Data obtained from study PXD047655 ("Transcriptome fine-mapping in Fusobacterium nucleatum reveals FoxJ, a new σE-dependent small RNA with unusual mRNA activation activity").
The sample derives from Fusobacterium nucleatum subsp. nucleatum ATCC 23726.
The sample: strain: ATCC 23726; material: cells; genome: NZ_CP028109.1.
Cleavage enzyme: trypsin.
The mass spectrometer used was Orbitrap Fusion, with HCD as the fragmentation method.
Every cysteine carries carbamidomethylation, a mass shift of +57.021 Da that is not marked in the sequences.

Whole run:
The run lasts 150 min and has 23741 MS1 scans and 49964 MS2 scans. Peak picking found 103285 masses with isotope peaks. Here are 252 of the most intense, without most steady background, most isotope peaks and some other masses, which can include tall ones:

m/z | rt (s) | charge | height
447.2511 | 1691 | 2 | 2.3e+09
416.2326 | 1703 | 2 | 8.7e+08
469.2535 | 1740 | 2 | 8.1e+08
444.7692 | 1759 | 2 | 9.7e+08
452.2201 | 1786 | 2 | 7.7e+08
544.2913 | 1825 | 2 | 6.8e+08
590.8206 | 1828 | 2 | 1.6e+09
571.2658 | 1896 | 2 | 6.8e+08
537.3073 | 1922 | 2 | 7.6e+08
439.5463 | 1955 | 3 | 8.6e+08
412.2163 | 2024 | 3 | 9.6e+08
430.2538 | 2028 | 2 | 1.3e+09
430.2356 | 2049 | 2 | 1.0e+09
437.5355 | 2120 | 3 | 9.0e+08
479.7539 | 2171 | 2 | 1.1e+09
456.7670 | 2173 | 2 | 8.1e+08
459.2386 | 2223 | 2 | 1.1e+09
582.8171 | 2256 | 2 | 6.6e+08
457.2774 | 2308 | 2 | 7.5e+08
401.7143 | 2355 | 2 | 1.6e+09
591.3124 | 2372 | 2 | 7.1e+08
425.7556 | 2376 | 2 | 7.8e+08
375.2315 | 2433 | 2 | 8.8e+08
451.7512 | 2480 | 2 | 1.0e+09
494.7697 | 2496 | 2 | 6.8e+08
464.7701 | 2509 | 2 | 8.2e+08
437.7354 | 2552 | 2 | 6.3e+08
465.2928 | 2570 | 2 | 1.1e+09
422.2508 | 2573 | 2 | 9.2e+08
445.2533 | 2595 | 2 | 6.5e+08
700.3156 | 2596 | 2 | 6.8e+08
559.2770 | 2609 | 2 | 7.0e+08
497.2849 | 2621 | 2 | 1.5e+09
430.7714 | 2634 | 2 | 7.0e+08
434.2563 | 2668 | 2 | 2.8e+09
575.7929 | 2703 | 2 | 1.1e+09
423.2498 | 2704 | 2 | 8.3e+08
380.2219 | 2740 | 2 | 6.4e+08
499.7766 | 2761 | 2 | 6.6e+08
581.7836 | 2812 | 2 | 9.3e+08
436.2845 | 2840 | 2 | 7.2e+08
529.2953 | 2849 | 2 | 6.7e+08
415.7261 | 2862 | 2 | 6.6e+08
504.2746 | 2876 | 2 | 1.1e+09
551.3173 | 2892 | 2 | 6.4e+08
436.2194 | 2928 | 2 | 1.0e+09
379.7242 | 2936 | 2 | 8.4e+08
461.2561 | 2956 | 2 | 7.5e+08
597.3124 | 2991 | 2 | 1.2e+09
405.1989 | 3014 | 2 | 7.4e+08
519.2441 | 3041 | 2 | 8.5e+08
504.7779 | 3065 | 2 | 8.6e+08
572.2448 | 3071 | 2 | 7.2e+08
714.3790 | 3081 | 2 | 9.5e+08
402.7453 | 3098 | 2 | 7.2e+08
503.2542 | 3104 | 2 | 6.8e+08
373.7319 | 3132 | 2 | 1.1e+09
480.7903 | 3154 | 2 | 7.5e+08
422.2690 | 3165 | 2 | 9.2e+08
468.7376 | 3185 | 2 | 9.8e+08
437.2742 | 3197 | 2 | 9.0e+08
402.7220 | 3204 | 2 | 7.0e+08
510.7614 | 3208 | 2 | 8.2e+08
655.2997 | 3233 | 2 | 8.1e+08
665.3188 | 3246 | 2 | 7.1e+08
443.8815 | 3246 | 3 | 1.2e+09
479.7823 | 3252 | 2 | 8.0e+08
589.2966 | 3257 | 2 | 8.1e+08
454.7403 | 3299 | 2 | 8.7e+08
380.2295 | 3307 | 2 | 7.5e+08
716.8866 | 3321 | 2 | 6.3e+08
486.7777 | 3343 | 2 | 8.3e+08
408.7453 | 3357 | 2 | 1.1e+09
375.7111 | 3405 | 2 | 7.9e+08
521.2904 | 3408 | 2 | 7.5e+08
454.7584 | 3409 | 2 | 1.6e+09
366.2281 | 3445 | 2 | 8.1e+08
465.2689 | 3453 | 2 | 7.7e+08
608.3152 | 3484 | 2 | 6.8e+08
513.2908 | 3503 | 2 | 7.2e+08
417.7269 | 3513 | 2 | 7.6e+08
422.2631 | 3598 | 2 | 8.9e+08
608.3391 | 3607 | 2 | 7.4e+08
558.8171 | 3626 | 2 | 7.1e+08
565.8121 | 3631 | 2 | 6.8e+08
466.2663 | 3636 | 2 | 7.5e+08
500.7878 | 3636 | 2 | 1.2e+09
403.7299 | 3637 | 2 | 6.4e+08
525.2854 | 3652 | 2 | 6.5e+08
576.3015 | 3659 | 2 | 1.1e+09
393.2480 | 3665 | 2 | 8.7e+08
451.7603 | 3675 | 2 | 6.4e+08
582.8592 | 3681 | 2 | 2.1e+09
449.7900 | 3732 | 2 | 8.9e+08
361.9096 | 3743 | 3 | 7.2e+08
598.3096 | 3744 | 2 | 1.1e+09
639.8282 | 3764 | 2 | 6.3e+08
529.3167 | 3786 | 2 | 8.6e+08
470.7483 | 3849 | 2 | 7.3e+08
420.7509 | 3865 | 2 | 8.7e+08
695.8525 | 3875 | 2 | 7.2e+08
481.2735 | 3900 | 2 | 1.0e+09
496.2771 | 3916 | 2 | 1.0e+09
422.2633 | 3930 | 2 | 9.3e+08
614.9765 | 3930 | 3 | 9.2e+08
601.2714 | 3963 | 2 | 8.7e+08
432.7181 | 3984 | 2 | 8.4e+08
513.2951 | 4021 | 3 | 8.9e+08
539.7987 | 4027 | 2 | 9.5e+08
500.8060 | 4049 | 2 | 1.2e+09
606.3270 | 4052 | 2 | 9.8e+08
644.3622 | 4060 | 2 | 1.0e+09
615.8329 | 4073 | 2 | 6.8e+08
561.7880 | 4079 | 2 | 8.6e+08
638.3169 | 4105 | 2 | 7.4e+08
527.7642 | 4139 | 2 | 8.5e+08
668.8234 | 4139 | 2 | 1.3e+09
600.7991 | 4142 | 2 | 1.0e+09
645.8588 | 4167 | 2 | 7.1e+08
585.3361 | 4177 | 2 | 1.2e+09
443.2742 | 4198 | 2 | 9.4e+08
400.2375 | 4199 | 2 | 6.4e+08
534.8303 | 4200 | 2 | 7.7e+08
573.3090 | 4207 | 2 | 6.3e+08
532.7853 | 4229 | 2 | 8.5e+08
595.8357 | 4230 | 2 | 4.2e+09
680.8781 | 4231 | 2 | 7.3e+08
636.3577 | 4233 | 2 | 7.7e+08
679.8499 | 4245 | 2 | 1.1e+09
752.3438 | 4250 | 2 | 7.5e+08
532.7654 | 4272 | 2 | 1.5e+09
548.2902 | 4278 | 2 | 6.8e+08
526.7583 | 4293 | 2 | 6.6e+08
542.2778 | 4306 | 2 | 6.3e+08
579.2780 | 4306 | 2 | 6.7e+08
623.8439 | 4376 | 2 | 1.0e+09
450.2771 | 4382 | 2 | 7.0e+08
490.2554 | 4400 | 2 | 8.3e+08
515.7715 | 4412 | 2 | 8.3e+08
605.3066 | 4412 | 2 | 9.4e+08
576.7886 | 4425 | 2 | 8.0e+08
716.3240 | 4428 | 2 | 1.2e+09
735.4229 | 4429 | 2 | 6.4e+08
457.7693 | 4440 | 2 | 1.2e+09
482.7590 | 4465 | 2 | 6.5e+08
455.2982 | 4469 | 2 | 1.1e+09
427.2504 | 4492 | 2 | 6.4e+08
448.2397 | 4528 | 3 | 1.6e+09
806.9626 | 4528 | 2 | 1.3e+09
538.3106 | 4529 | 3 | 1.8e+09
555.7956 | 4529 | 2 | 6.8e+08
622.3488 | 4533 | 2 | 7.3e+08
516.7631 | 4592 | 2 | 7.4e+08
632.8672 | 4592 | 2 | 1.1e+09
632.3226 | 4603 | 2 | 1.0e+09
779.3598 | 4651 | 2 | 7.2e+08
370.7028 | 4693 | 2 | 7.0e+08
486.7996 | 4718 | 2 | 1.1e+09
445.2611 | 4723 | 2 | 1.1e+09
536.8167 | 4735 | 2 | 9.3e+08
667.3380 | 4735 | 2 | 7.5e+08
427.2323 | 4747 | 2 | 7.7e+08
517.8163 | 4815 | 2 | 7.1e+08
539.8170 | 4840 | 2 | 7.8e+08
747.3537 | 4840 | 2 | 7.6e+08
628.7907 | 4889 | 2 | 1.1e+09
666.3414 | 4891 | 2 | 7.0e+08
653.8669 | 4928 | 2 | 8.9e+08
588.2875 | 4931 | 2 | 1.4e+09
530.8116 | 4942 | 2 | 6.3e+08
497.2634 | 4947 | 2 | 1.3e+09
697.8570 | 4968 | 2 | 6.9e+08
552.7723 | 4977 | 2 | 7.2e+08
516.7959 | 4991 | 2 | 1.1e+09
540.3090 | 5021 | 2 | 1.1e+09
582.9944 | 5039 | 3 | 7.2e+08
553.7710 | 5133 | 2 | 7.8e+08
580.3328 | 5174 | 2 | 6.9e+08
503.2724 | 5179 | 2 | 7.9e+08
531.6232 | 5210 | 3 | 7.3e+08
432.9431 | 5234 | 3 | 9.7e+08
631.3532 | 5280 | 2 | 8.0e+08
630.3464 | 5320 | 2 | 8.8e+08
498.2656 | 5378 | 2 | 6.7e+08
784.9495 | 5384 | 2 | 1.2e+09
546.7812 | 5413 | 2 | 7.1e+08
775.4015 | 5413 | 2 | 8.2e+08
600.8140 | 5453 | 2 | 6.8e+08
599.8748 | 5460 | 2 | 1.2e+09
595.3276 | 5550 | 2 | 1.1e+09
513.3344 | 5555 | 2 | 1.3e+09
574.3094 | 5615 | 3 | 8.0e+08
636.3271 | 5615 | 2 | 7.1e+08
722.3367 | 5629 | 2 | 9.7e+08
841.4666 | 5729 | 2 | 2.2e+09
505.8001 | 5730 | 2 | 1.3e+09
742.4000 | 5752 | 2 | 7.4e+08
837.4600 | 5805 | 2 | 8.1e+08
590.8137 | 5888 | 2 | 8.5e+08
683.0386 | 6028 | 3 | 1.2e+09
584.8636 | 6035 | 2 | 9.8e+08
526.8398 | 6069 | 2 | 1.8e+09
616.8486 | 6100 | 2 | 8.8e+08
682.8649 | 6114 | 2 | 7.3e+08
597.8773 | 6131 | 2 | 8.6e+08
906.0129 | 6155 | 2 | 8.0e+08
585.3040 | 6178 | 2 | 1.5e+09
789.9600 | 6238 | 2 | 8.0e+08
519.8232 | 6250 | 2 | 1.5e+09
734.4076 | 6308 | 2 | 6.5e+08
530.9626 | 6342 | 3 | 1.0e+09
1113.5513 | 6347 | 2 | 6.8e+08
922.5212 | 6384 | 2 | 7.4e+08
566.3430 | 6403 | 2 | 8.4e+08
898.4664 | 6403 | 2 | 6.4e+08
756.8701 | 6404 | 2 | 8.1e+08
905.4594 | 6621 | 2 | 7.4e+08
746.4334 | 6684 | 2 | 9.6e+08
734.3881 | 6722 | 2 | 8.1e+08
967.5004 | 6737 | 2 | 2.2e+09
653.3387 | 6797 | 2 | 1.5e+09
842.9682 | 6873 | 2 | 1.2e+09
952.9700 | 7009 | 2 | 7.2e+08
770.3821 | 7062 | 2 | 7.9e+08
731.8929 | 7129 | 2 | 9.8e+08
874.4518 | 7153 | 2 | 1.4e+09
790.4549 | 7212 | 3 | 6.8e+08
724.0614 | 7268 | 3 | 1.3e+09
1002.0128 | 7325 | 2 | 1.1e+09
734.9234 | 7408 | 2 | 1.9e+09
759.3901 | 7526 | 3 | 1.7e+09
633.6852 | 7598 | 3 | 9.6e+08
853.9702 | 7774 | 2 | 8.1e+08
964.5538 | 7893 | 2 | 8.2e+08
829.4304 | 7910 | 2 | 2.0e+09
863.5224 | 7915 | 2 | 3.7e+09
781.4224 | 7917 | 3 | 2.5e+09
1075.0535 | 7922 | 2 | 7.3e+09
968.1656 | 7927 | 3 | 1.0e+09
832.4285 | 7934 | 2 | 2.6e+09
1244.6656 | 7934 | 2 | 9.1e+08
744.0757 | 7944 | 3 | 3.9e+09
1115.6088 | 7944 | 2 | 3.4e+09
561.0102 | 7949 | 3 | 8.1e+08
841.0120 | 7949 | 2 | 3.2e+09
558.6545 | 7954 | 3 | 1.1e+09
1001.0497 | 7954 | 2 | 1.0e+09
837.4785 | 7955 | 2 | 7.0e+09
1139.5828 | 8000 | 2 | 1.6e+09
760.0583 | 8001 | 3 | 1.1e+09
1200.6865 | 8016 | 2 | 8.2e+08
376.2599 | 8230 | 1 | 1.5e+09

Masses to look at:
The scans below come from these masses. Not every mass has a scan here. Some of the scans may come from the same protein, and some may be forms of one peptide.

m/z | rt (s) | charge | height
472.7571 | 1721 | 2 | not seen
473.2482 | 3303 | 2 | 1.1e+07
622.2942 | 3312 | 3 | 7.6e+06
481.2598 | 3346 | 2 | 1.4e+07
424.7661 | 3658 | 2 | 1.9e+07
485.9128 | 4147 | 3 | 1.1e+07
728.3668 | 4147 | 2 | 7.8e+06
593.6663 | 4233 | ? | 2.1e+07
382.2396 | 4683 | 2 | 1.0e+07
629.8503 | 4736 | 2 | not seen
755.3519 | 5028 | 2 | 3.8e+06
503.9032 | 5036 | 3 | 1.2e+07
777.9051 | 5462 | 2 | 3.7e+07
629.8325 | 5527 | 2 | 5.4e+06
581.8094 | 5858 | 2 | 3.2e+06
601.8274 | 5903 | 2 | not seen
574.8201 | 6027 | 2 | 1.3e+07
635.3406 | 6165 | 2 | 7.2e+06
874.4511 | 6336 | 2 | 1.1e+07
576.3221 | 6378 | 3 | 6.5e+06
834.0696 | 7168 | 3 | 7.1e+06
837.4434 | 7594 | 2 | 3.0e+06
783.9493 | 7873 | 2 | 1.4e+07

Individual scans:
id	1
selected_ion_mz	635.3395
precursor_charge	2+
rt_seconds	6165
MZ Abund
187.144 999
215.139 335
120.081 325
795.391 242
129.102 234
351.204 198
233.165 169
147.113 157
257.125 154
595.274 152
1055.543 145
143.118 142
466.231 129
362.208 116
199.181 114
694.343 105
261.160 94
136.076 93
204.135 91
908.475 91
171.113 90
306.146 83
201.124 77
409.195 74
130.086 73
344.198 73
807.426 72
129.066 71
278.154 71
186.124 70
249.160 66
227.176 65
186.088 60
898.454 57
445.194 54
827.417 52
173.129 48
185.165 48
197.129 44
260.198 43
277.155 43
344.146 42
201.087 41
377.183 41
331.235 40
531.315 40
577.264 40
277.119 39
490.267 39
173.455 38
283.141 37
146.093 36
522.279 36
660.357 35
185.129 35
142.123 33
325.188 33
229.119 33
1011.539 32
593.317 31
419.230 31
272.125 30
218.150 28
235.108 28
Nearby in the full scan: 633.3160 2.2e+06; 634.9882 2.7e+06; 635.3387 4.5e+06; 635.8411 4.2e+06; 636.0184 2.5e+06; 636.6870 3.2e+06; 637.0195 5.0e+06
Interpretation: TIFLTVEDFGK (confidence 99%)
Identified fragments:
m/z 120.08: Imm-F
m/z 129.10: y1-H2O
m/z 130.09: y1-NH3
m/z 147.11: y1
m/z 173.13: int. TV-CO
m/z 186.12: y2-H2O
m/z 187.14: a2
m/z 197.13: b2-H2O
m/z 201.12: int. TV
m/z 204.14: y2
m/z 215.14: b2
m/z 229.12: int. VE
m/z 233.17: int. IF-CO
m/z 261.16: int. IF
m/z 344.15: int. VED
m/z 344.20: b3-H2O
m/z 351.20: y3
m/z 362.21: b3
m/z 445.19: int. TVED
m/z 466.23: y4
m/z 577.26: y5-H2O
m/z 595.27: y5
m/z 694.34: y6
m/z 795.39: y7
m/z 908.48: y8
m/z 1055.54: y9
Further peaks fit a co-eluting peptide: AGQLASFALMMK, 2+, precursor 634.33. Ions: b2 129.07, b3 257.13, y2 278.15, y3 409.20, y4 522.28, y5 593.32, y7 827.42, y8 898.45, y9 1011.54

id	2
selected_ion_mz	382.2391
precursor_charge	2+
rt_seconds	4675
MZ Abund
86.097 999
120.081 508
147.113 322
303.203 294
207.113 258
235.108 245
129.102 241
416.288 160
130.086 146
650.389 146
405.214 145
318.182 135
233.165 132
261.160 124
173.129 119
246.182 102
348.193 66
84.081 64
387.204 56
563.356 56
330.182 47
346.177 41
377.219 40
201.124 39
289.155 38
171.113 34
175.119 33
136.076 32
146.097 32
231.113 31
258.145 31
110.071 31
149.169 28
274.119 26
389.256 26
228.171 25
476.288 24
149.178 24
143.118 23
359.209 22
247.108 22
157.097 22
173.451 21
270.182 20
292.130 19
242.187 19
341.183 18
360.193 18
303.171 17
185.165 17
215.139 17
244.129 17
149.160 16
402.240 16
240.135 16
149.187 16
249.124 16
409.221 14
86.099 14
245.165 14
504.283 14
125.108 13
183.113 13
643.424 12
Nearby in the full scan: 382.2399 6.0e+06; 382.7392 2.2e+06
Interpretation: ISFLGVK (confidence 95%)
Identified fragments:
m/z 84.08: Imm-K-NH3
m/z 86.10: Imm-L/I
m/z 120.08: Imm-F
m/z 129.10: y1-H2O
m/z 130.09: y1-NH3
m/z 143.12: int. LG-CO
m/z 147.11: y1
m/z 157.10: int. GV
m/z 171.11: int. LG
m/z 173.13: a2
m/z 183.11: b2-H2O
m/z 201.12: b2
m/z 207.11: int. SF-CO
m/z 228.17: y2-H2O
m/z 233.17: int. FL-CO
m/z 235.11: int. SF
m/z 246.18: y2
m/z 261.16: int. FL
m/z 270.18: int. LGV
m/z 303.20: y3
m/z 318.18: int. FLG
m/z 330.18: b3-H2O
m/z 348.19: b3
m/z 405.21: int. SFLG
m/z 416.29: y4
m/z 563.36: y5
m/z 650.39: y6

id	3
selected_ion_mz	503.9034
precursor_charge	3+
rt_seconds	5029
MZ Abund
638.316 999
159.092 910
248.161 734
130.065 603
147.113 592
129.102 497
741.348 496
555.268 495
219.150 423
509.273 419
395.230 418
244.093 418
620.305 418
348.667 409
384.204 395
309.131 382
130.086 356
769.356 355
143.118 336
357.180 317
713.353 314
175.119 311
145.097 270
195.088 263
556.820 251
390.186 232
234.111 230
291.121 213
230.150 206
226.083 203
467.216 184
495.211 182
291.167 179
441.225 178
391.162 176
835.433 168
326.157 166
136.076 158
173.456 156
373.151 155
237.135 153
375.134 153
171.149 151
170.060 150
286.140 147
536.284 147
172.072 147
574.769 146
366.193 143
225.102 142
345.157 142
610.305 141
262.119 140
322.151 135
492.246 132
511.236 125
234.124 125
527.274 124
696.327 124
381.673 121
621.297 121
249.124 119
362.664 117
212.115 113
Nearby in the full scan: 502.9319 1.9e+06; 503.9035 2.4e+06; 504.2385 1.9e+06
Interpretation: FVHGNWMENFTK (confidence 99%)
Identified fragments:
m/z 129.10: y1-H2O
m/z 130.09: y1-NH3
m/z 147.11: y1
m/z 159.09: Imm-W
m/z 172.07: int. GN
m/z 195.09: int. HG
m/z 219.15: a2
m/z 226.08: int. EN-H2O
m/z 230.15: y2-H2O
m/z 234.12: int. NF-CO
m/z 237.14: int. VH
m/z 244.09: int. EN
m/z 248.16: y2
m/z 249.12: int. FT
m/z 262.12: int. NF
m/z 309.13: int. HGN
m/z 362.66: b6-NH3++
m/z 366.19: b3-H2O
m/z 373.15: int. ENF-H2O
m/z 375.13: int. MEN
m/z 384.20: b3
m/z 391.16: int. ENF
m/z 395.23: y3
m/z 441.23: b4
m/z 492.25: y4-NH3
m/z 495.21: int. HGNW
m/z 509.27: y4
m/z 527.27: a5
m/z 555.27: b5
m/z 620.31: y5-H2O
m/z 638.32: y5
m/z 713.35: a6
m/z 741.35: b6
m/z 769.36: y6

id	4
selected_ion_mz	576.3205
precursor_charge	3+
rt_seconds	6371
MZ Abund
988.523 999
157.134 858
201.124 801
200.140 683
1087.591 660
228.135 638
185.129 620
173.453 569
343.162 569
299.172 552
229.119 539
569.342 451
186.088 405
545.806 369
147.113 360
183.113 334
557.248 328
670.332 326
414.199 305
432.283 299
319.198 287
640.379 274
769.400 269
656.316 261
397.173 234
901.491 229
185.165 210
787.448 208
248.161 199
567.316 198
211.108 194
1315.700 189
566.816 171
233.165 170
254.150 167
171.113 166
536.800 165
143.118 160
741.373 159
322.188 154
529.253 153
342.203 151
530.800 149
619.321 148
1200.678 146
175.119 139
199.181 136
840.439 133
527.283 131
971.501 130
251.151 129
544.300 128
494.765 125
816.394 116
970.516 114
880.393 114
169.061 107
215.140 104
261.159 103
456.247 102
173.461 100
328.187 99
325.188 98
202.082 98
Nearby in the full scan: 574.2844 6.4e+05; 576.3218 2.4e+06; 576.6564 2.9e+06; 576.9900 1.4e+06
Interpretation: IANLDIVSNFAHIATK (confidence 99%)
Identified fragments:
m/z 147.11: y1
m/z 157.13: a2
m/z 185.13: b2
m/z 248.16: y2
m/z 299.17: b3
m/z 319.20: y3
m/z 322.19: int. AHI
m/z 328.19: int. DIV
m/z 342.20: int. LDI
m/z 343.16: int. NLD
m/z 414.20: int. ANLD
m/z 432.28: y4
m/z 456.25: int. NLDI
m/z 494.77: y9++
m/z 527.28: b5
m/z 544.30: y10++
m/z 569.34: y5
m/z 787.45: y7
m/z 901.49: y8
m/z 970.52: y9-H2O
m/z 971.50: y9-NH3
m/z 988.52: y9
m/z 1087.59: b10
m/z 1200.68: y11
m/z 1315.70: y12

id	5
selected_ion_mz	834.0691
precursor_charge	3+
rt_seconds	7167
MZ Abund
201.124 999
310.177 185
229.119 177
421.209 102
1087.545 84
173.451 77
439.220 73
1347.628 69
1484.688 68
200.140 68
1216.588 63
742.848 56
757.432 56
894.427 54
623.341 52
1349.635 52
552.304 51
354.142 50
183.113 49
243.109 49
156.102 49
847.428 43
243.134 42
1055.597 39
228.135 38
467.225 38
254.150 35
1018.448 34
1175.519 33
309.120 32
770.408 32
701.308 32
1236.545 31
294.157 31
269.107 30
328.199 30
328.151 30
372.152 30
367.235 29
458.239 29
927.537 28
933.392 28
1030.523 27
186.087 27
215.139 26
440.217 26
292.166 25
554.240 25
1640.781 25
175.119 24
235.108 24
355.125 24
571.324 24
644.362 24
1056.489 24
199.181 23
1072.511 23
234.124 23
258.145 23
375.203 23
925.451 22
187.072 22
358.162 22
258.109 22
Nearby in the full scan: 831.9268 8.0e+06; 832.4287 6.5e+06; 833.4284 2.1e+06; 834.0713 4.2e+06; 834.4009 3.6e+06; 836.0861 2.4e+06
Interpretation: DIEGANIFGVHMEGPYFAIEYK (confidence 99%)
Identified fragments:
m/z 186.09: int. AN
m/z 187.07: int. EG
m/z 200.14: int. NI-CO
m/z 201.12: a2
m/z 215.14: int. IE-CO
m/z 228.14: int. NI
m/z 229.12: b2
m/z 243.11: int. GAN
m/z 243.13: int. IE
m/z 258.11: int. EGA
m/z 269.11: int. HM
m/z 292.17: y2-H2O
m/z 294.16: int. GVH
m/z 310.18: y2
m/z 358.16: b3
m/z 372.15: int. EGAN
m/z 375.20: int. NIF
m/z 421.21: y3-H2O
m/z 439.22: y3
m/z 458.24: y7-H2O++
m/z 552.30: y4
m/z 623.34: y5
m/z 742.85: y12++
m/z 770.41: y6
m/z 894.43: y15++
m/z 1030.52: y8
m/z 1087.55: y9
m/z 1216.59: y10
m/z 1347.63: y11
m/z 1484.69: y12
m/z 1640.78: y14

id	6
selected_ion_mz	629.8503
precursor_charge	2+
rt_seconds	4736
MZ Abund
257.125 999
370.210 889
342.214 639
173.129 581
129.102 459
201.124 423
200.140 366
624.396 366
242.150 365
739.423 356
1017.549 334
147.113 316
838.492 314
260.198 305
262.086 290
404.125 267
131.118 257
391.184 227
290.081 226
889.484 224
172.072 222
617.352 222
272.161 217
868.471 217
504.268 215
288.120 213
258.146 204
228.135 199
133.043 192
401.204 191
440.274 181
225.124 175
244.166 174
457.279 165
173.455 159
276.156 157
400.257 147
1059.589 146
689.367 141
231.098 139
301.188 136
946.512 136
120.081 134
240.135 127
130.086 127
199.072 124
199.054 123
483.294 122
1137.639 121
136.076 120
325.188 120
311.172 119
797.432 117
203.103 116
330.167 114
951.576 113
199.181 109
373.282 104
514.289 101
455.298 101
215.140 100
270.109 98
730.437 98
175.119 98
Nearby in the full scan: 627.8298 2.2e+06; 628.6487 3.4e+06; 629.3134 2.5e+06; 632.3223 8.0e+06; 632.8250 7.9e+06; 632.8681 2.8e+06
Interpretation: IQASEILLDEK (confidence 99%)
Identified fragments:
m/z 129.10: y1-H2O
m/z 130.09: y1-NH3
m/z 147.11: y1
m/z 225.12: b2-NH3
m/z 242.15: b2
m/z 258.15: y2-H2O
m/z 276.16: y2
m/z 391.18: y3
m/z 504.27: y4
m/z 617.35: y5
m/z 730.44: y6
m/z 946.51: y8
m/z 1017.55: y9
Further peaks fit a co-eluting peptide: CENITEGEIVDAIHRK, 3+, precursor 628.65. Ions: b2 290.08, b3 404.13, y3 440.27, y5 624.40, y6 739.42, y7 838.49, y8 951.58, y10 1137.64

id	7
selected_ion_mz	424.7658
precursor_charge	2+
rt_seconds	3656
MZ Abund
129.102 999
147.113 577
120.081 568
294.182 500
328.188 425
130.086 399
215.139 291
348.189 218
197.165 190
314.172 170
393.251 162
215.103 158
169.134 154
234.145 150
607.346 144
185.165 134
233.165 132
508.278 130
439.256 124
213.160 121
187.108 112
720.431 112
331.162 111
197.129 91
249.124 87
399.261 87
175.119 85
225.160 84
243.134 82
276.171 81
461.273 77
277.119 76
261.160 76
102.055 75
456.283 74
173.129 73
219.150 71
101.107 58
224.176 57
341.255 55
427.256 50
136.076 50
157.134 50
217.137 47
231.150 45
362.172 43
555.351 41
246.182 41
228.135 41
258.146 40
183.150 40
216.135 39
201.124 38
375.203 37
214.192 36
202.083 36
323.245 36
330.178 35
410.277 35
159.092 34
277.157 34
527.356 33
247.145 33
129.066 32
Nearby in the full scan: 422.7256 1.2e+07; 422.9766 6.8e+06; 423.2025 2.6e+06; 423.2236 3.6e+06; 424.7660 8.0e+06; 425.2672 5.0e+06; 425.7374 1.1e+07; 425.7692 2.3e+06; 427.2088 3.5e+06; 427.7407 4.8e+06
Interpretation: KLVDVFK (confidence 99%)
Identified fragments:
m/z 101.11: a1
m/z 120.08: Imm-F
m/z 129.10: y1-H2O
m/z 130.09: y1-NH3
m/z 147.11: y1
m/z 214.19: a2
m/z 224.18: b2-H2O
m/z 225.16: b2-NH3
m/z 276.17: y2-H2O
m/z 277.16: y2-NH3
m/z 294.18: y2
m/z 314.17: int. VDV
m/z 323.25: b3-H2O
m/z 328.19: int. LVD
m/z 341.26: b3
m/z 362.17: int. DVF
m/z 393.25: y3
m/z 427.26: int. LVDV
m/z 439.26: b4-NH3
m/z 456.28: b4
m/z 508.28: y4
m/z 527.36: a5
m/z 555.35: b5
m/z 607.35: y5
m/z 720.43: y6

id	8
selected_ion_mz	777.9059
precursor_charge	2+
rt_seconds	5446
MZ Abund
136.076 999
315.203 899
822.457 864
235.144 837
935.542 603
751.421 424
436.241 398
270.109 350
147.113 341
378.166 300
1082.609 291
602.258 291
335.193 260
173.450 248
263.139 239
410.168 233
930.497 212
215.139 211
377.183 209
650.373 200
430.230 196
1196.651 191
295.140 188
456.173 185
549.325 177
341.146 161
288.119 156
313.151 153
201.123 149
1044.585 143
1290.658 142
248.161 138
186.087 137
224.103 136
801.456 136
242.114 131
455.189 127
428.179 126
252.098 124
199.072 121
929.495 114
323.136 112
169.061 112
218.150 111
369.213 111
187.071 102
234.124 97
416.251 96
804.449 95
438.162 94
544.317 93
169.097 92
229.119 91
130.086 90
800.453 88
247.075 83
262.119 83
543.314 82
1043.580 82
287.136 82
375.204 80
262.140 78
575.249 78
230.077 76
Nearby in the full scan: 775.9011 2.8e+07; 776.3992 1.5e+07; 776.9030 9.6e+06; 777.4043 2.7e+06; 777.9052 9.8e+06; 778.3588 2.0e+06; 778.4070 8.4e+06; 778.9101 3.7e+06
Interpretation: EGTANFLATTLTSTK (confidence 99%)
Identified fragments:
m/z 130.09: y1-NH3
m/z 147.11: y1
m/z 169.06: b2-H2O
m/z 186.09: int. AN
m/z 187.07: b2
m/z 215.14: int. TL
m/z 234.12: int. NF-CO
m/z 248.16: y2
m/z 262.12: int. NF
m/z 270.11: b3-H2O
m/z 287.14: int. TAN
m/z 288.12: b3
m/z 335.19: y3
m/z 341.15: b4-H2O
m/z 375.20: int. NFL
m/z 436.24: y4
m/z 455.19: b5-H2O
m/z 456.17: b5-NH3
m/z 549.33: y5
m/z 602.26: b6-H2O
m/z 650.37: y6
m/z 751.42: y7
m/z 804.45: y8-H2O
m/z 822.46: y8
m/z 935.54: y9
m/z 1082.61: y10
m/z 1196.65: y11

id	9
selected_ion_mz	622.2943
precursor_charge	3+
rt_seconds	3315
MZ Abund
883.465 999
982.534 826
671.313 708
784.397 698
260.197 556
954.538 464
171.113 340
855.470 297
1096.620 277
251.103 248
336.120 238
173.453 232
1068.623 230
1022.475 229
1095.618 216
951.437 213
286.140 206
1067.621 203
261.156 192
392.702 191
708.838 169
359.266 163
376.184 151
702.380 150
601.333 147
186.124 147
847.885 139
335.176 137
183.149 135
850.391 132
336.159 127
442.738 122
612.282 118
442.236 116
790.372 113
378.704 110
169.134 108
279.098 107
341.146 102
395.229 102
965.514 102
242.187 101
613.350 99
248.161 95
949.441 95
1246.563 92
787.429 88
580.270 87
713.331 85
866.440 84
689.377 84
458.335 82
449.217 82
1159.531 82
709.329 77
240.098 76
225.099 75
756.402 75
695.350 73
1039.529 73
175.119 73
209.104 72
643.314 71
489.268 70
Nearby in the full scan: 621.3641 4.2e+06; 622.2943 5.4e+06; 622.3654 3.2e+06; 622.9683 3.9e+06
Interpretation: AVDYGLSHATHTYNGMK (confidence 99%)
Identified fragments:
m/z 171.11: b2
m/z 286.14: b3
m/z 335.18: y3
m/z 336.12: int. DYG
m/z 449.22: y4
m/z 580.27: y10++
m/z 612.28: y5
m/z 708.84: b13++
m/z 713.33: y6
m/z 790.37: y14++
m/z 847.89: y15++
m/z 850.39: y7
m/z 951.44: y8
m/z 1022.48: y9
m/z 1159.53: y10
m/z 1246.56: y11
Further peaks fit a co-eluting peptide: RQEQEIVVLK, 2+, precursor 621.36. Ions: y2 260.20, y3 359.27, y4 458.34, b5 671.31, b6 784.40, b7 883.47, b8 982.53, b9 1095.62

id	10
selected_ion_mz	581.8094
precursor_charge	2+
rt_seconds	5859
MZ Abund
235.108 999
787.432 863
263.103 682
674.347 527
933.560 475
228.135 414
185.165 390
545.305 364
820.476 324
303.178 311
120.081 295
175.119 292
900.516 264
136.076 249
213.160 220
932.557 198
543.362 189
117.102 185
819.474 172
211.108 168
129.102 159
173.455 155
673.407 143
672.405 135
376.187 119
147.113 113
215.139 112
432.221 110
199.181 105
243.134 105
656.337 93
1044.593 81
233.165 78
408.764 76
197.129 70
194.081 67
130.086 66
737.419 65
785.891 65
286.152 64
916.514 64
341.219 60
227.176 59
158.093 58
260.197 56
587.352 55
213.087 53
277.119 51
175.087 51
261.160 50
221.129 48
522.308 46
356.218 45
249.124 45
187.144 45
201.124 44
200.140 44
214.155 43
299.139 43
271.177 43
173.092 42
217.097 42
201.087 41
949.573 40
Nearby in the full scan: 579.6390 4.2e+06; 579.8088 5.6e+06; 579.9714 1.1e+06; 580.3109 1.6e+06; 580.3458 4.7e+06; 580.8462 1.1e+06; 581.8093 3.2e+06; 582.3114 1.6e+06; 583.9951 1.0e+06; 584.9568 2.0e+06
Interpretation: DFILEIEQR (confidence 99%)
Identified fragments:
m/z 120.08: Imm-F
m/z 158.09: y1-NH3
m/z 175.12: y1
m/z 199.18: int. IL-CO
m/z 215.14: int. LE-CO
m/z 227.18: int. IL
m/z 233.17: int. FI-CO
m/z 235.11: a2
m/z 243.13: int. LE
m/z 261.16: int. FI
m/z 263.10: b2
m/z 286.15: y2-NH3
m/z 303.18: y2
m/z 356.22: int. ILE
m/z 376.19: b3
m/z 432.22: y3
m/z 545.31: y4
m/z 656.34: y5-H2O
m/z 674.35: y5
m/z 787.43: y6
m/z 900.52: y7

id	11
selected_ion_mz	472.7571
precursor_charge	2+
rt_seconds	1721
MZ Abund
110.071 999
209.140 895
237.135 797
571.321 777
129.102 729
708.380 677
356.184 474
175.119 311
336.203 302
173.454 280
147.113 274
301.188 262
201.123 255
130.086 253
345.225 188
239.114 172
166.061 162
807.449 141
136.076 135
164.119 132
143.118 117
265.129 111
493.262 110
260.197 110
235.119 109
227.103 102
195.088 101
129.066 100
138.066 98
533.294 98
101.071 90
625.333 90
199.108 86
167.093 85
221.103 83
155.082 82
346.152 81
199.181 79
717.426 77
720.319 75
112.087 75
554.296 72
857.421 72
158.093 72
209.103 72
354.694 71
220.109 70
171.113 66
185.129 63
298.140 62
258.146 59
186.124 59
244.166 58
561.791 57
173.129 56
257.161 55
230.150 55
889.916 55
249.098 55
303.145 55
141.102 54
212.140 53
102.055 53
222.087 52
Interpretation: HVHPEAVR (confidence 98%)
Identified fragments:
m/z 102.06: Imm-E
m/z 110.07: Imm-H
m/z 112.09: Imm-R-NH3
m/z 143.12: int. AV-CO
m/z 158.09: y1-NH3
m/z 171.11: int. AV
m/z 175.12: y1
m/z 199.11: int. PE-CO
m/z 209.14: a2
m/z 227.10: int. PE
m/z 235.12: int. HP
m/z 237.14: b2
m/z 257.16: y2-NH3
m/z 298.14: int. PEA
m/z 345.23: y3
m/z 354.69: y6++
m/z 356.18: b3-H2O
m/z 554.30: y5-NH3
m/z 571.32: y5
m/z 708.38: y6
m/z 807.45: y7

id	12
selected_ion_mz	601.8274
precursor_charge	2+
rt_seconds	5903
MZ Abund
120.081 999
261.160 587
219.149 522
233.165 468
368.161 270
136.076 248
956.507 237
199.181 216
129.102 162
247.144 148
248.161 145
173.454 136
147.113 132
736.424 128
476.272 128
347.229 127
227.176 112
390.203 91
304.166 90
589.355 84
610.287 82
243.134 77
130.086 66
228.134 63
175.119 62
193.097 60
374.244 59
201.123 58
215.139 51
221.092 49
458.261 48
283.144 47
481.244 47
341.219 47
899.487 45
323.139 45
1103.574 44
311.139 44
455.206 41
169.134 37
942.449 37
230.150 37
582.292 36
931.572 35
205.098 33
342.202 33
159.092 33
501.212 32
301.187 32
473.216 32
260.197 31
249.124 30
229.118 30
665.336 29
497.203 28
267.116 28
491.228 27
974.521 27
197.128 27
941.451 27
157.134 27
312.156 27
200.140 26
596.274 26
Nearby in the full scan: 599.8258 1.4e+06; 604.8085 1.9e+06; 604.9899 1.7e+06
Interpretation: VFGYFIEVTK (confidence 99%)
Identified fragments:
m/z 120.08: Imm-F
m/z 129.10: y1-H2O
m/z 130.09: y1-NH3
m/z 136.08: Imm-Y
m/z 147.11: y1
m/z 193.10: int. GY-CO
m/z 201.12: int. VT
m/z 205.10: int. FG
m/z 215.14: int. IE-CO
m/z 219.15: a2
m/z 221.09: int. GY
m/z 229.12: int. EV
m/z 230.15: y2-H2O
m/z 233.17: int. FI-CO
m/z 243.13: int. IE
m/z 247.14: b2
m/z 248.16: y2
m/z 261.16: int. FI
m/z 283.14: int. YF-CO
m/z 304.17: b3
m/z 311.14: int. YF
m/z 342.20: int. IEV
m/z 347.23: y3
m/z 368.16: int. FGY
m/z 390.20: int. FIE
m/z 458.26: y4-H2O
m/z 476.27: y4
m/z 481.24: int. GYFI
m/z 589.36: y5
m/z 736.42: y6
m/z 899.49: y7
m/z 956.51: y8
m/z 1103.57: y9

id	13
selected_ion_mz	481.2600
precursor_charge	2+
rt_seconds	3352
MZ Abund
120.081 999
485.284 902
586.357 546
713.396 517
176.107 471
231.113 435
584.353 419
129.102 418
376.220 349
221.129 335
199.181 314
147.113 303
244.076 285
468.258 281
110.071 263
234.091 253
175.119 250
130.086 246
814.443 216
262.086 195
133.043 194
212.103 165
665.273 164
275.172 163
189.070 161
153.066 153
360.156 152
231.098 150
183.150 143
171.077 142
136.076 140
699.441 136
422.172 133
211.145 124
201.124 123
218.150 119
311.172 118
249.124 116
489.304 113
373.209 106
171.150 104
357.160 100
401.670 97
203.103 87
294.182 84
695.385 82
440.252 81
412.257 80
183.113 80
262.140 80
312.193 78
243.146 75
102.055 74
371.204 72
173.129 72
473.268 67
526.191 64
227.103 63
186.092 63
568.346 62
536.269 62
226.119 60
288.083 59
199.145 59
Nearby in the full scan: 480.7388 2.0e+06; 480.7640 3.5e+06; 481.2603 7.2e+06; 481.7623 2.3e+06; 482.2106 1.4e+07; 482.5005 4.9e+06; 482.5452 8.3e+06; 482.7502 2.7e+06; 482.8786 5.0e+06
Interpretation: FTEVPNVR (confidence 99%)
Identified fragments:
m/z 102.06: Imm-E
m/z 120.08: Imm-F
m/z 175.12: y1
m/z 221.13: a2
m/z 231.11: b2-H2O
m/z 243.15: y4++
m/z 249.12: b2
m/z 311.17: int. VPN
m/z 360.16: b3-H2O
m/z 371.20: y3-NH3
m/z 468.26: y4-NH3
m/z 485.28: y4
m/z 584.35: y5
m/z 695.39: y6-H2O
m/z 713.40: y6
m/z 814.44: y7
Further peaks fit a co-eluting peptide: CTLPLTGAK, 2+, precursor 480.76. Ions: y1 147.11, y2 218.15, b2 262.09, y3 275.17, y4 376.22, y5 489.30, y6 586.36, y7 699.44

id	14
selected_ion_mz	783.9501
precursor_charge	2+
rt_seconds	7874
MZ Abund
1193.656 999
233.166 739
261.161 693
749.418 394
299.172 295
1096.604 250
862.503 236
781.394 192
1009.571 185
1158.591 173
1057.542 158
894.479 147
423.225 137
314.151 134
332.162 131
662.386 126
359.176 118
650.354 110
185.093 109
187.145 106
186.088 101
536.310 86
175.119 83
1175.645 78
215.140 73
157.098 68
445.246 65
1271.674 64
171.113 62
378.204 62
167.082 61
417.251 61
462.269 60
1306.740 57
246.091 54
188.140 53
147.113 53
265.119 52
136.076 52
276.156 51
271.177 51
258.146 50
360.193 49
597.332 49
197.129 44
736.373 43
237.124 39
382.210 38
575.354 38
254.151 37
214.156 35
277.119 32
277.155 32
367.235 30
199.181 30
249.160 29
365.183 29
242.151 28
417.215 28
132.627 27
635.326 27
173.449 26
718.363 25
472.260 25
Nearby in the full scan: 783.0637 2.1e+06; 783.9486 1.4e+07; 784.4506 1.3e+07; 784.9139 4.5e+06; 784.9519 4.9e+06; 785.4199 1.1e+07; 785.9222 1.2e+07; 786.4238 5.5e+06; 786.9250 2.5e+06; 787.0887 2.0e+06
Interpretation: IFIPSFLSSLSTVR (confidence 99%)
Identified fragments:
m/z 157.10: int. PS-CO
m/z 167.08: int. PS-H2O
m/z 175.12: y1
m/z 185.09: int. PS
m/z 233.17: a2
m/z 261.16: b2
m/z 314.15: int. PSF-H2O
m/z 332.16: int. PSF
m/z 445.25: y4-NH3
m/z 462.27: y4
m/z 575.35: y5
m/z 597.33: y11++
m/z 662.39: y6
m/z 749.42: y7
m/z 862.50: y8
m/z 1009.57: y9
m/z 1096.60: y10
m/z 1175.65: y11-H2O
m/z 1193.66: y11
m/z 1306.74: y12

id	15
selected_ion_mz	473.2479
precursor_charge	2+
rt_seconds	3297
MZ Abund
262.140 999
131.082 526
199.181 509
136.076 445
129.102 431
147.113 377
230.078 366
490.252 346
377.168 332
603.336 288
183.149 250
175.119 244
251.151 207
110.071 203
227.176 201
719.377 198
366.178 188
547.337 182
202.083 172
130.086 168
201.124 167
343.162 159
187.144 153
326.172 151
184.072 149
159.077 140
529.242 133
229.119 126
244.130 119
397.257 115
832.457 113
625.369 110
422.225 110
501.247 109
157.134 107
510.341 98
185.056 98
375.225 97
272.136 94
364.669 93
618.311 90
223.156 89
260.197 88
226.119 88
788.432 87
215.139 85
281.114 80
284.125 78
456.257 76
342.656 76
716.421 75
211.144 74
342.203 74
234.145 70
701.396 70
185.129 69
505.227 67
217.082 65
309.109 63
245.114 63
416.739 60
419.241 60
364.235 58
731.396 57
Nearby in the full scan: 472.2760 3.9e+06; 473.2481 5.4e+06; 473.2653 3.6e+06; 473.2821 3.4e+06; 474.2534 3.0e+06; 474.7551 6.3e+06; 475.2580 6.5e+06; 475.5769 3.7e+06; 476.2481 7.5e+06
Interpretation: NDIILDDK (confidence 99%)
Identified fragments:
m/z 129.10: y1-H2O
m/z 130.09: y1-NH3
m/z 147.11: y1
m/z 202.08: a2
m/z 230.08: b2
m/z 244.13: y2-H2O
m/z 245.11: y2-NH3
m/z 262.14: y2
m/z 342.20: int. DII
m/z 343.16: b3
m/z 377.17: y3
m/z 490.25: y4
m/z 603.34: y5
m/z 716.42: y6
Further peaks fit a co-eluting peptide: SAYDLHLK, 2+, precursor 473.75. Ions: b2 159.08, y2 260.20, y3 397.26, y4 510.34, y5 625.37, y6 788.43

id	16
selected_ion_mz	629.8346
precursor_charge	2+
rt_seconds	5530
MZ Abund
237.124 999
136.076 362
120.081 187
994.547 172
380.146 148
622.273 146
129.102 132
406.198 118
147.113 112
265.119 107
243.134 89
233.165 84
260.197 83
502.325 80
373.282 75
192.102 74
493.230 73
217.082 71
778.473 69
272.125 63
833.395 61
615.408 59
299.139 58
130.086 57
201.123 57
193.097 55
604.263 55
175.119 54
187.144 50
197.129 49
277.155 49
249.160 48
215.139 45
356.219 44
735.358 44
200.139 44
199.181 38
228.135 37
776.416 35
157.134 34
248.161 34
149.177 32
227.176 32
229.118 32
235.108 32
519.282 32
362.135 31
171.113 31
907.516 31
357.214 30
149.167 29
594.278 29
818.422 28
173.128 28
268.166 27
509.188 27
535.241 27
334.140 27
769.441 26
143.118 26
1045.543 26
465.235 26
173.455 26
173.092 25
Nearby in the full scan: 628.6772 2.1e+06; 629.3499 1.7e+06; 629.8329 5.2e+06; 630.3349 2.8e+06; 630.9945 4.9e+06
Interpretation: TYSEYIEILK (confidence 99%)
Identified fragments:
m/z 129.10: y1-H2O
m/z 130.09: y1-NH3
m/z 136.08: Imm-Y
m/z 147.11: y1
m/z 199.18: int. IL-CO
m/z 215.14: int. IE-CO
m/z 217.08: int. SE
m/z 227.18: int. IL
m/z 237.12: a2
m/z 243.13: int. IE
m/z 249.16: int. YI-CO
m/z 260.20: y2
m/z 265.12: b2
m/z 277.16: int. YI
m/z 334.14: b3-H2O
m/z 356.22: int. IEI
m/z 362.14: int. YSE-H2O
m/z 373.28: y3
m/z 380.15: int. YSE
m/z 406.20: int. EYI
m/z 493.23: int. SEYI
m/z 502.33: y4
m/z 519.28: int. YIEI
m/z 535.24: int. EYIE
m/z 615.41: y5
m/z 778.47: y6
m/z 907.52: y7
m/z 994.55: y8

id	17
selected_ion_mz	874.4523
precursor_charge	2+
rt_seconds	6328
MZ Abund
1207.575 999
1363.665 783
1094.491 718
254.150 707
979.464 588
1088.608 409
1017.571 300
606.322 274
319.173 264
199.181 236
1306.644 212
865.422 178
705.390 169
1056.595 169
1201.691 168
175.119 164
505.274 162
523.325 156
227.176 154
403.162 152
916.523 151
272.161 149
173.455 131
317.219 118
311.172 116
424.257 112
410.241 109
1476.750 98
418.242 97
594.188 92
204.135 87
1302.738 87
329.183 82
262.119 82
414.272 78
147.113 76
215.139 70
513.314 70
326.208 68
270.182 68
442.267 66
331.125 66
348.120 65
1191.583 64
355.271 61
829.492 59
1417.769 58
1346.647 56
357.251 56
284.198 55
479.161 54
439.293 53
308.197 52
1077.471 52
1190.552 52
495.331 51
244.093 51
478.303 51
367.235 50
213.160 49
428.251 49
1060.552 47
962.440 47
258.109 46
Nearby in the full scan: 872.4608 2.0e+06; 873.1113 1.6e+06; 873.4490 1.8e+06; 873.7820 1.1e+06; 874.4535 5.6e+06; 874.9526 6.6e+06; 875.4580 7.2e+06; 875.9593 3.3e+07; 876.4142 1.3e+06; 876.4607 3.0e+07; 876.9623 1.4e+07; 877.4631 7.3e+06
Interpretation: GTLLGVLDNCVTSVGSR (confidence 99%)
Identified fragments:
m/z 175.12: y1
m/z 199.18: int. LL-CO
m/z 213.16: int. VL
m/z 215.14: int. TL
m/z 227.18: int. LL
m/z 254.15: b3-H2O
m/z 270.18: int. LGV
m/z 272.16: b3
m/z 284.20: int. LLG
m/z 319.17: y3
m/z 367.24: b4-H2O
m/z 414.27: a5
m/z 418.24: y4
m/z 424.26: b5-H2O
m/z 442.27: b5
m/z 505.27: y5
m/z 523.33: b6-H2O
m/z 606.32: y6
m/z 705.39: y7
m/z 865.42: y8
m/z 962.44: y9-NH3
m/z 979.46: y9
m/z 1077.47: y10-NH3
m/z 1094.49: y10
m/z 1190.55: y11-NH3
m/z 1207.58: y11
m/z 1306.64: y12
m/z 1346.65: y13-NH3
m/z 1363.67: y13
m/z 1476.75: y14

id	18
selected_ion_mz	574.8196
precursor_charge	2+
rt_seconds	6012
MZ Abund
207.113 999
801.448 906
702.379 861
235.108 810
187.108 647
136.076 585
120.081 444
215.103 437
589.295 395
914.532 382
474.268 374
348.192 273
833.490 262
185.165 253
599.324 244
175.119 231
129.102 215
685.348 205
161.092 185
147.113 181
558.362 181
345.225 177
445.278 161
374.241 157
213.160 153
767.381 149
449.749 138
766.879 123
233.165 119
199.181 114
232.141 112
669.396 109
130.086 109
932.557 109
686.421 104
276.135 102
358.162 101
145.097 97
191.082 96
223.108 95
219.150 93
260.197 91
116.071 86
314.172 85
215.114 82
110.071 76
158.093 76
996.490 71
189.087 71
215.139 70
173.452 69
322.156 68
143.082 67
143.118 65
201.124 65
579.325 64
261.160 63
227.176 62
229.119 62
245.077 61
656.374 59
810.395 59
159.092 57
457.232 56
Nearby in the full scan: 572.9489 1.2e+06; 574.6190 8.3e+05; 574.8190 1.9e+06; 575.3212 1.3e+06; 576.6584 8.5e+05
Interpretation: SFIVLDEIGR (confidence 99%)
Identified fragments:
m/z 120.08: Imm-F
m/z 158.09: y1-NH3
m/z 175.12: y1
m/z 185.17: int. IV-CO
m/z 201.12: int. LD-CO
m/z 207.11: a2
m/z 213.16: int. IV
m/z 215.11: y2-NH3
m/z 229.12: int. LD
m/z 232.14: y2
m/z 233.17: int. FI-CO
m/z 235.11: b2
m/z 245.08: int. DE
m/z 261.16: int. FI
m/z 345.23: y3
m/z 348.19: b3
m/z 358.16: int. LDE
m/z 457.23: int. VLDE
m/z 474.27: y4
m/z 589.30: y5
m/z 685.35: y6-NH3
m/z 702.38: y6
m/z 801.45: y7
m/z 914.53: y8

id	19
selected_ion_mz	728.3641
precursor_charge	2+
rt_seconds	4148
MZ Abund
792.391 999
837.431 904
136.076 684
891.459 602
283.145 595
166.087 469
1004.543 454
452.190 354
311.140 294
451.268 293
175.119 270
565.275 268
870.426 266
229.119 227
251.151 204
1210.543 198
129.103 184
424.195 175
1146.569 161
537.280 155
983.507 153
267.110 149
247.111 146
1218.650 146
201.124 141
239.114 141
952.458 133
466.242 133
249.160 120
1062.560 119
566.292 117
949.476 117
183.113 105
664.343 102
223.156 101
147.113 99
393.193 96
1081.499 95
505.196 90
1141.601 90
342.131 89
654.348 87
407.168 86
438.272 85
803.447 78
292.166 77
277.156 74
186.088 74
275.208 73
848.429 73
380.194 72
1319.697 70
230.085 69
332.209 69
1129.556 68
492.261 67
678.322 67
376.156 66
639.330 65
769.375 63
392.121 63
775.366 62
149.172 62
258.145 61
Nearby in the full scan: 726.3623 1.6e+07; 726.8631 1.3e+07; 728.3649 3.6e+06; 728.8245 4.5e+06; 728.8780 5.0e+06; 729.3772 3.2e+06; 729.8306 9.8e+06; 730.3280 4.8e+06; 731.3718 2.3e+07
Interpretation: ANEHLVPEDYIR (confidence 99%)
Identified fragments:
m/z 136.08: Imm-Y
m/z 175.12: y1
m/z 186.09: b2
m/z 342.13: int. PED
m/z 380.19: int. EHL
m/z 424.20: a4
m/z 451.27: y3
m/z 452.19: b4
m/z 505.20: int. PEDY
m/z 537.28: a5
m/z 565.28: b5
m/z 566.29: y4
m/z 664.34: b6
m/z 775.37: y6-NH3
m/z 792.39: y6
m/z 891.46: y7
m/z 1004.54: y8
m/z 1141.60: y9
Further peaks fit a co-eluting peptide: YFYLTDSEYKK, 2+, precursor 728.85. Ions: y1 147.11, y2 275.21, b2 311.14, y3 438.27, y5 654.35, y6 769.38, y7 870.43, y8 983.51, y9 1146.57

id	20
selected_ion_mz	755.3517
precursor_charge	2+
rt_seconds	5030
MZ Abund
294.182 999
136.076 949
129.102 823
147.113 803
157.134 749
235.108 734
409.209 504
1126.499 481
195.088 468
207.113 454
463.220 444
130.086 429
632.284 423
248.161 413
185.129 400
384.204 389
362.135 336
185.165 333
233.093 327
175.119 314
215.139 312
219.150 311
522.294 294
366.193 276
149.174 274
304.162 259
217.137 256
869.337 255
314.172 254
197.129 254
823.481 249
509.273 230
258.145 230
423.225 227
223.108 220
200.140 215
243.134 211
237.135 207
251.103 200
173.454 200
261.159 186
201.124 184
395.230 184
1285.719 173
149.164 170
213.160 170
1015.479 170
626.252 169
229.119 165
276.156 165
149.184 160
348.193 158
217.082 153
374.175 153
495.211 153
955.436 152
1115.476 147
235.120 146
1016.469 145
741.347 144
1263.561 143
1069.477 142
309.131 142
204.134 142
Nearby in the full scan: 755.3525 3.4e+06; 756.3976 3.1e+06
Same neutral mass as scan 3, in a different charge state and at about the same time. Shared peaks include scan 3's b3, b6, y1, y2, y3 and y4.
Interpretation: FVHGNWMENFTK (confidence 99%)
Identified fragments:
m/z 129.10: y1-H2O
m/z 130.09: y1-NH3
m/z 147.11: y1
m/z 219.15: a2
m/z 248.16: y2
m/z 309.13: int. HGN
m/z 366.19: b3-H2O
m/z 384.20: b3
m/z 395.23: y3
m/z 495.21: int. HGNW
m/z 509.27: y4
m/z 632.28: y10++
m/z 741.35: b6
m/z 955.44: y7
m/z 1069.48: y8
m/z 1115.48: b9
m/z 1126.50: y9
m/z 1263.56: y10

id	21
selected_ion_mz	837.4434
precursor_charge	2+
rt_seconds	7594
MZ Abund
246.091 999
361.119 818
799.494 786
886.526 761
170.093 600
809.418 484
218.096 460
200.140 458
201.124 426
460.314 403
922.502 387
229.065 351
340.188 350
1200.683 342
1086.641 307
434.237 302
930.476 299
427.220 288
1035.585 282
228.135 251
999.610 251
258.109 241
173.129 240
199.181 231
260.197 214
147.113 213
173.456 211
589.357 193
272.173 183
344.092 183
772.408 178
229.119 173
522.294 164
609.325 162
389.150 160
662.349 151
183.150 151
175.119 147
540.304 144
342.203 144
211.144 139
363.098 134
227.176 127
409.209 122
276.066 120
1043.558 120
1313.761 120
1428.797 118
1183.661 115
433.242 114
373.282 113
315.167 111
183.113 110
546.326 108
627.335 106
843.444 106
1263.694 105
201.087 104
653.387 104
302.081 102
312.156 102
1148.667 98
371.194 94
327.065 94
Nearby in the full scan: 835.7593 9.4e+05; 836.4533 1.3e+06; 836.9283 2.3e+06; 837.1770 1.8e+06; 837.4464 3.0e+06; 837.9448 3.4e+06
Interpretation: NMDLNSLSPLESLLK (confidence 50%) or NMDLNSISPLESLLK (confidence 50%)
Identified fragments, assuming the first:
m/z 147.11: y1
m/z 173.13: int. SL-CO
m/z 183.11: int. SL-H2O
m/z 183.15: int. PL-CO
m/z 199.18: int. LL-CO
m/z 200.14: int. LN-CO
m/z 201.12: int. SL
m/z 211.14: int. PL
m/z 218.10: a2
m/z 227.18: int. LL
m/z 228.14: int. LN
m/z 229.07: b2-NH3
m/z 229.12: int. DL
m/z 246.09: b2
m/z 260.20: y2
m/z 315.17: int. LNS
m/z 340.19: int. PLE
m/z 344.09: b3-NH3
m/z 361.12: b3
m/z 373.28: y3
m/z 427.22: int. SPLE
m/z 460.31: y4
m/z 540.30: int. PLESL
m/z 589.36: y5
m/z 653.39: int. PLESLL
m/z 799.49: y7
m/z 886.53: y8
m/z 999.61: y9
m/z 1086.64: y10
m/z 1183.66: y11-NH3
m/z 1200.68: y11
m/z 1313.76: y12
m/z 1428.80: y13

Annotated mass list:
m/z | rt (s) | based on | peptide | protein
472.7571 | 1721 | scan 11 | HVHPEAVR | nagA
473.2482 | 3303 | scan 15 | NDIILDDK | mutS
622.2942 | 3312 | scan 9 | AVDYGLSHATHTYNGMK | nagA
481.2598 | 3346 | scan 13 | FTEVPNVR | mutS
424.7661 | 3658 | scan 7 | KLVDVFK | ATPase/histidine kinase/DNA gyrase B/HSP90 domain protein (D5REY7)
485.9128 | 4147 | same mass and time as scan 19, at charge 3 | ANEHLVPEDYIR | mutS
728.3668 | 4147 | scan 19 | ANEHLVPEDYIR | mutS
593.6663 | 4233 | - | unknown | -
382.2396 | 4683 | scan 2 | ISFLGVK | mutS
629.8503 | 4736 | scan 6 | IQASEILLDEK | mutS
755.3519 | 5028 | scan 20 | FVHGNWMENFTK | Methyltransferase domain protein (D5RC30)
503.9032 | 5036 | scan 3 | FVHGNWMENFTK | Methyltransferase domain protein (D5RC30)
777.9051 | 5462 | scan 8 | EGTANFLATTLTSTK | nagA
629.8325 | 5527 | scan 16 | TYSEYIEILK | mutS
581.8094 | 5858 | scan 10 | DFILEIEQR | mutS
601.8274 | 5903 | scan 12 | VFGYFIEVTK | mutS
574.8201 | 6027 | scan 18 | SFIVLDEIGR | mutS
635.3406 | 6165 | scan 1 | TIFLTVEDFGK | ATPase/histidine kinase/DNA gyrase B/HSP90 domain protein (D5REY7)
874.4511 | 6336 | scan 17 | GTLLGVLDNCVTSVGSR | mutS
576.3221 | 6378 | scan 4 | IANLDIVSNFAHIATK | mutS
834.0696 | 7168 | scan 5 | DIEGANIFGVHMEGPYFAIEYK | nagA
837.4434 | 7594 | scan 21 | NMDLNSLSPLESLLK (I or L uncertain) | mutS
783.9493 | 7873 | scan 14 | IFIPSFLSSLSTVR | ATPase/histidine kinase/DNA gyrase B/HSP90 domain protein (D5REY7)

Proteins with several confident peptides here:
- Scans 1, 7 and 14: 3 peptides of ATPase/histidine kinase/DNA gyrase B/HSP90 domain protein (HMPREF0397_1772, D5REY7). These scans cover residues 13-26, 79-89 and 110-116 of its 136 residues.
- Scans 2, 4, 6, 10, 12, 13, 15, 16, 17, 18, 19 and 21: 12 peptides of DNA mismatch repair protein MutS (mutS, Q8RFK2). These scans cover residues 191-211, 214-228, 310-326, 468-476, 493-514, 572-587, 623-630, 712-721 and 868-882 of its 896 residues.
- Scans 5, 8, 9 and 11: 4 peptides of N-acetylglucosamine-6-phosphate deacetylase (nagA, D5RCG4). These scans cover residues 90-104, 121-142, 210-226 and 255-262 of its 386 residues.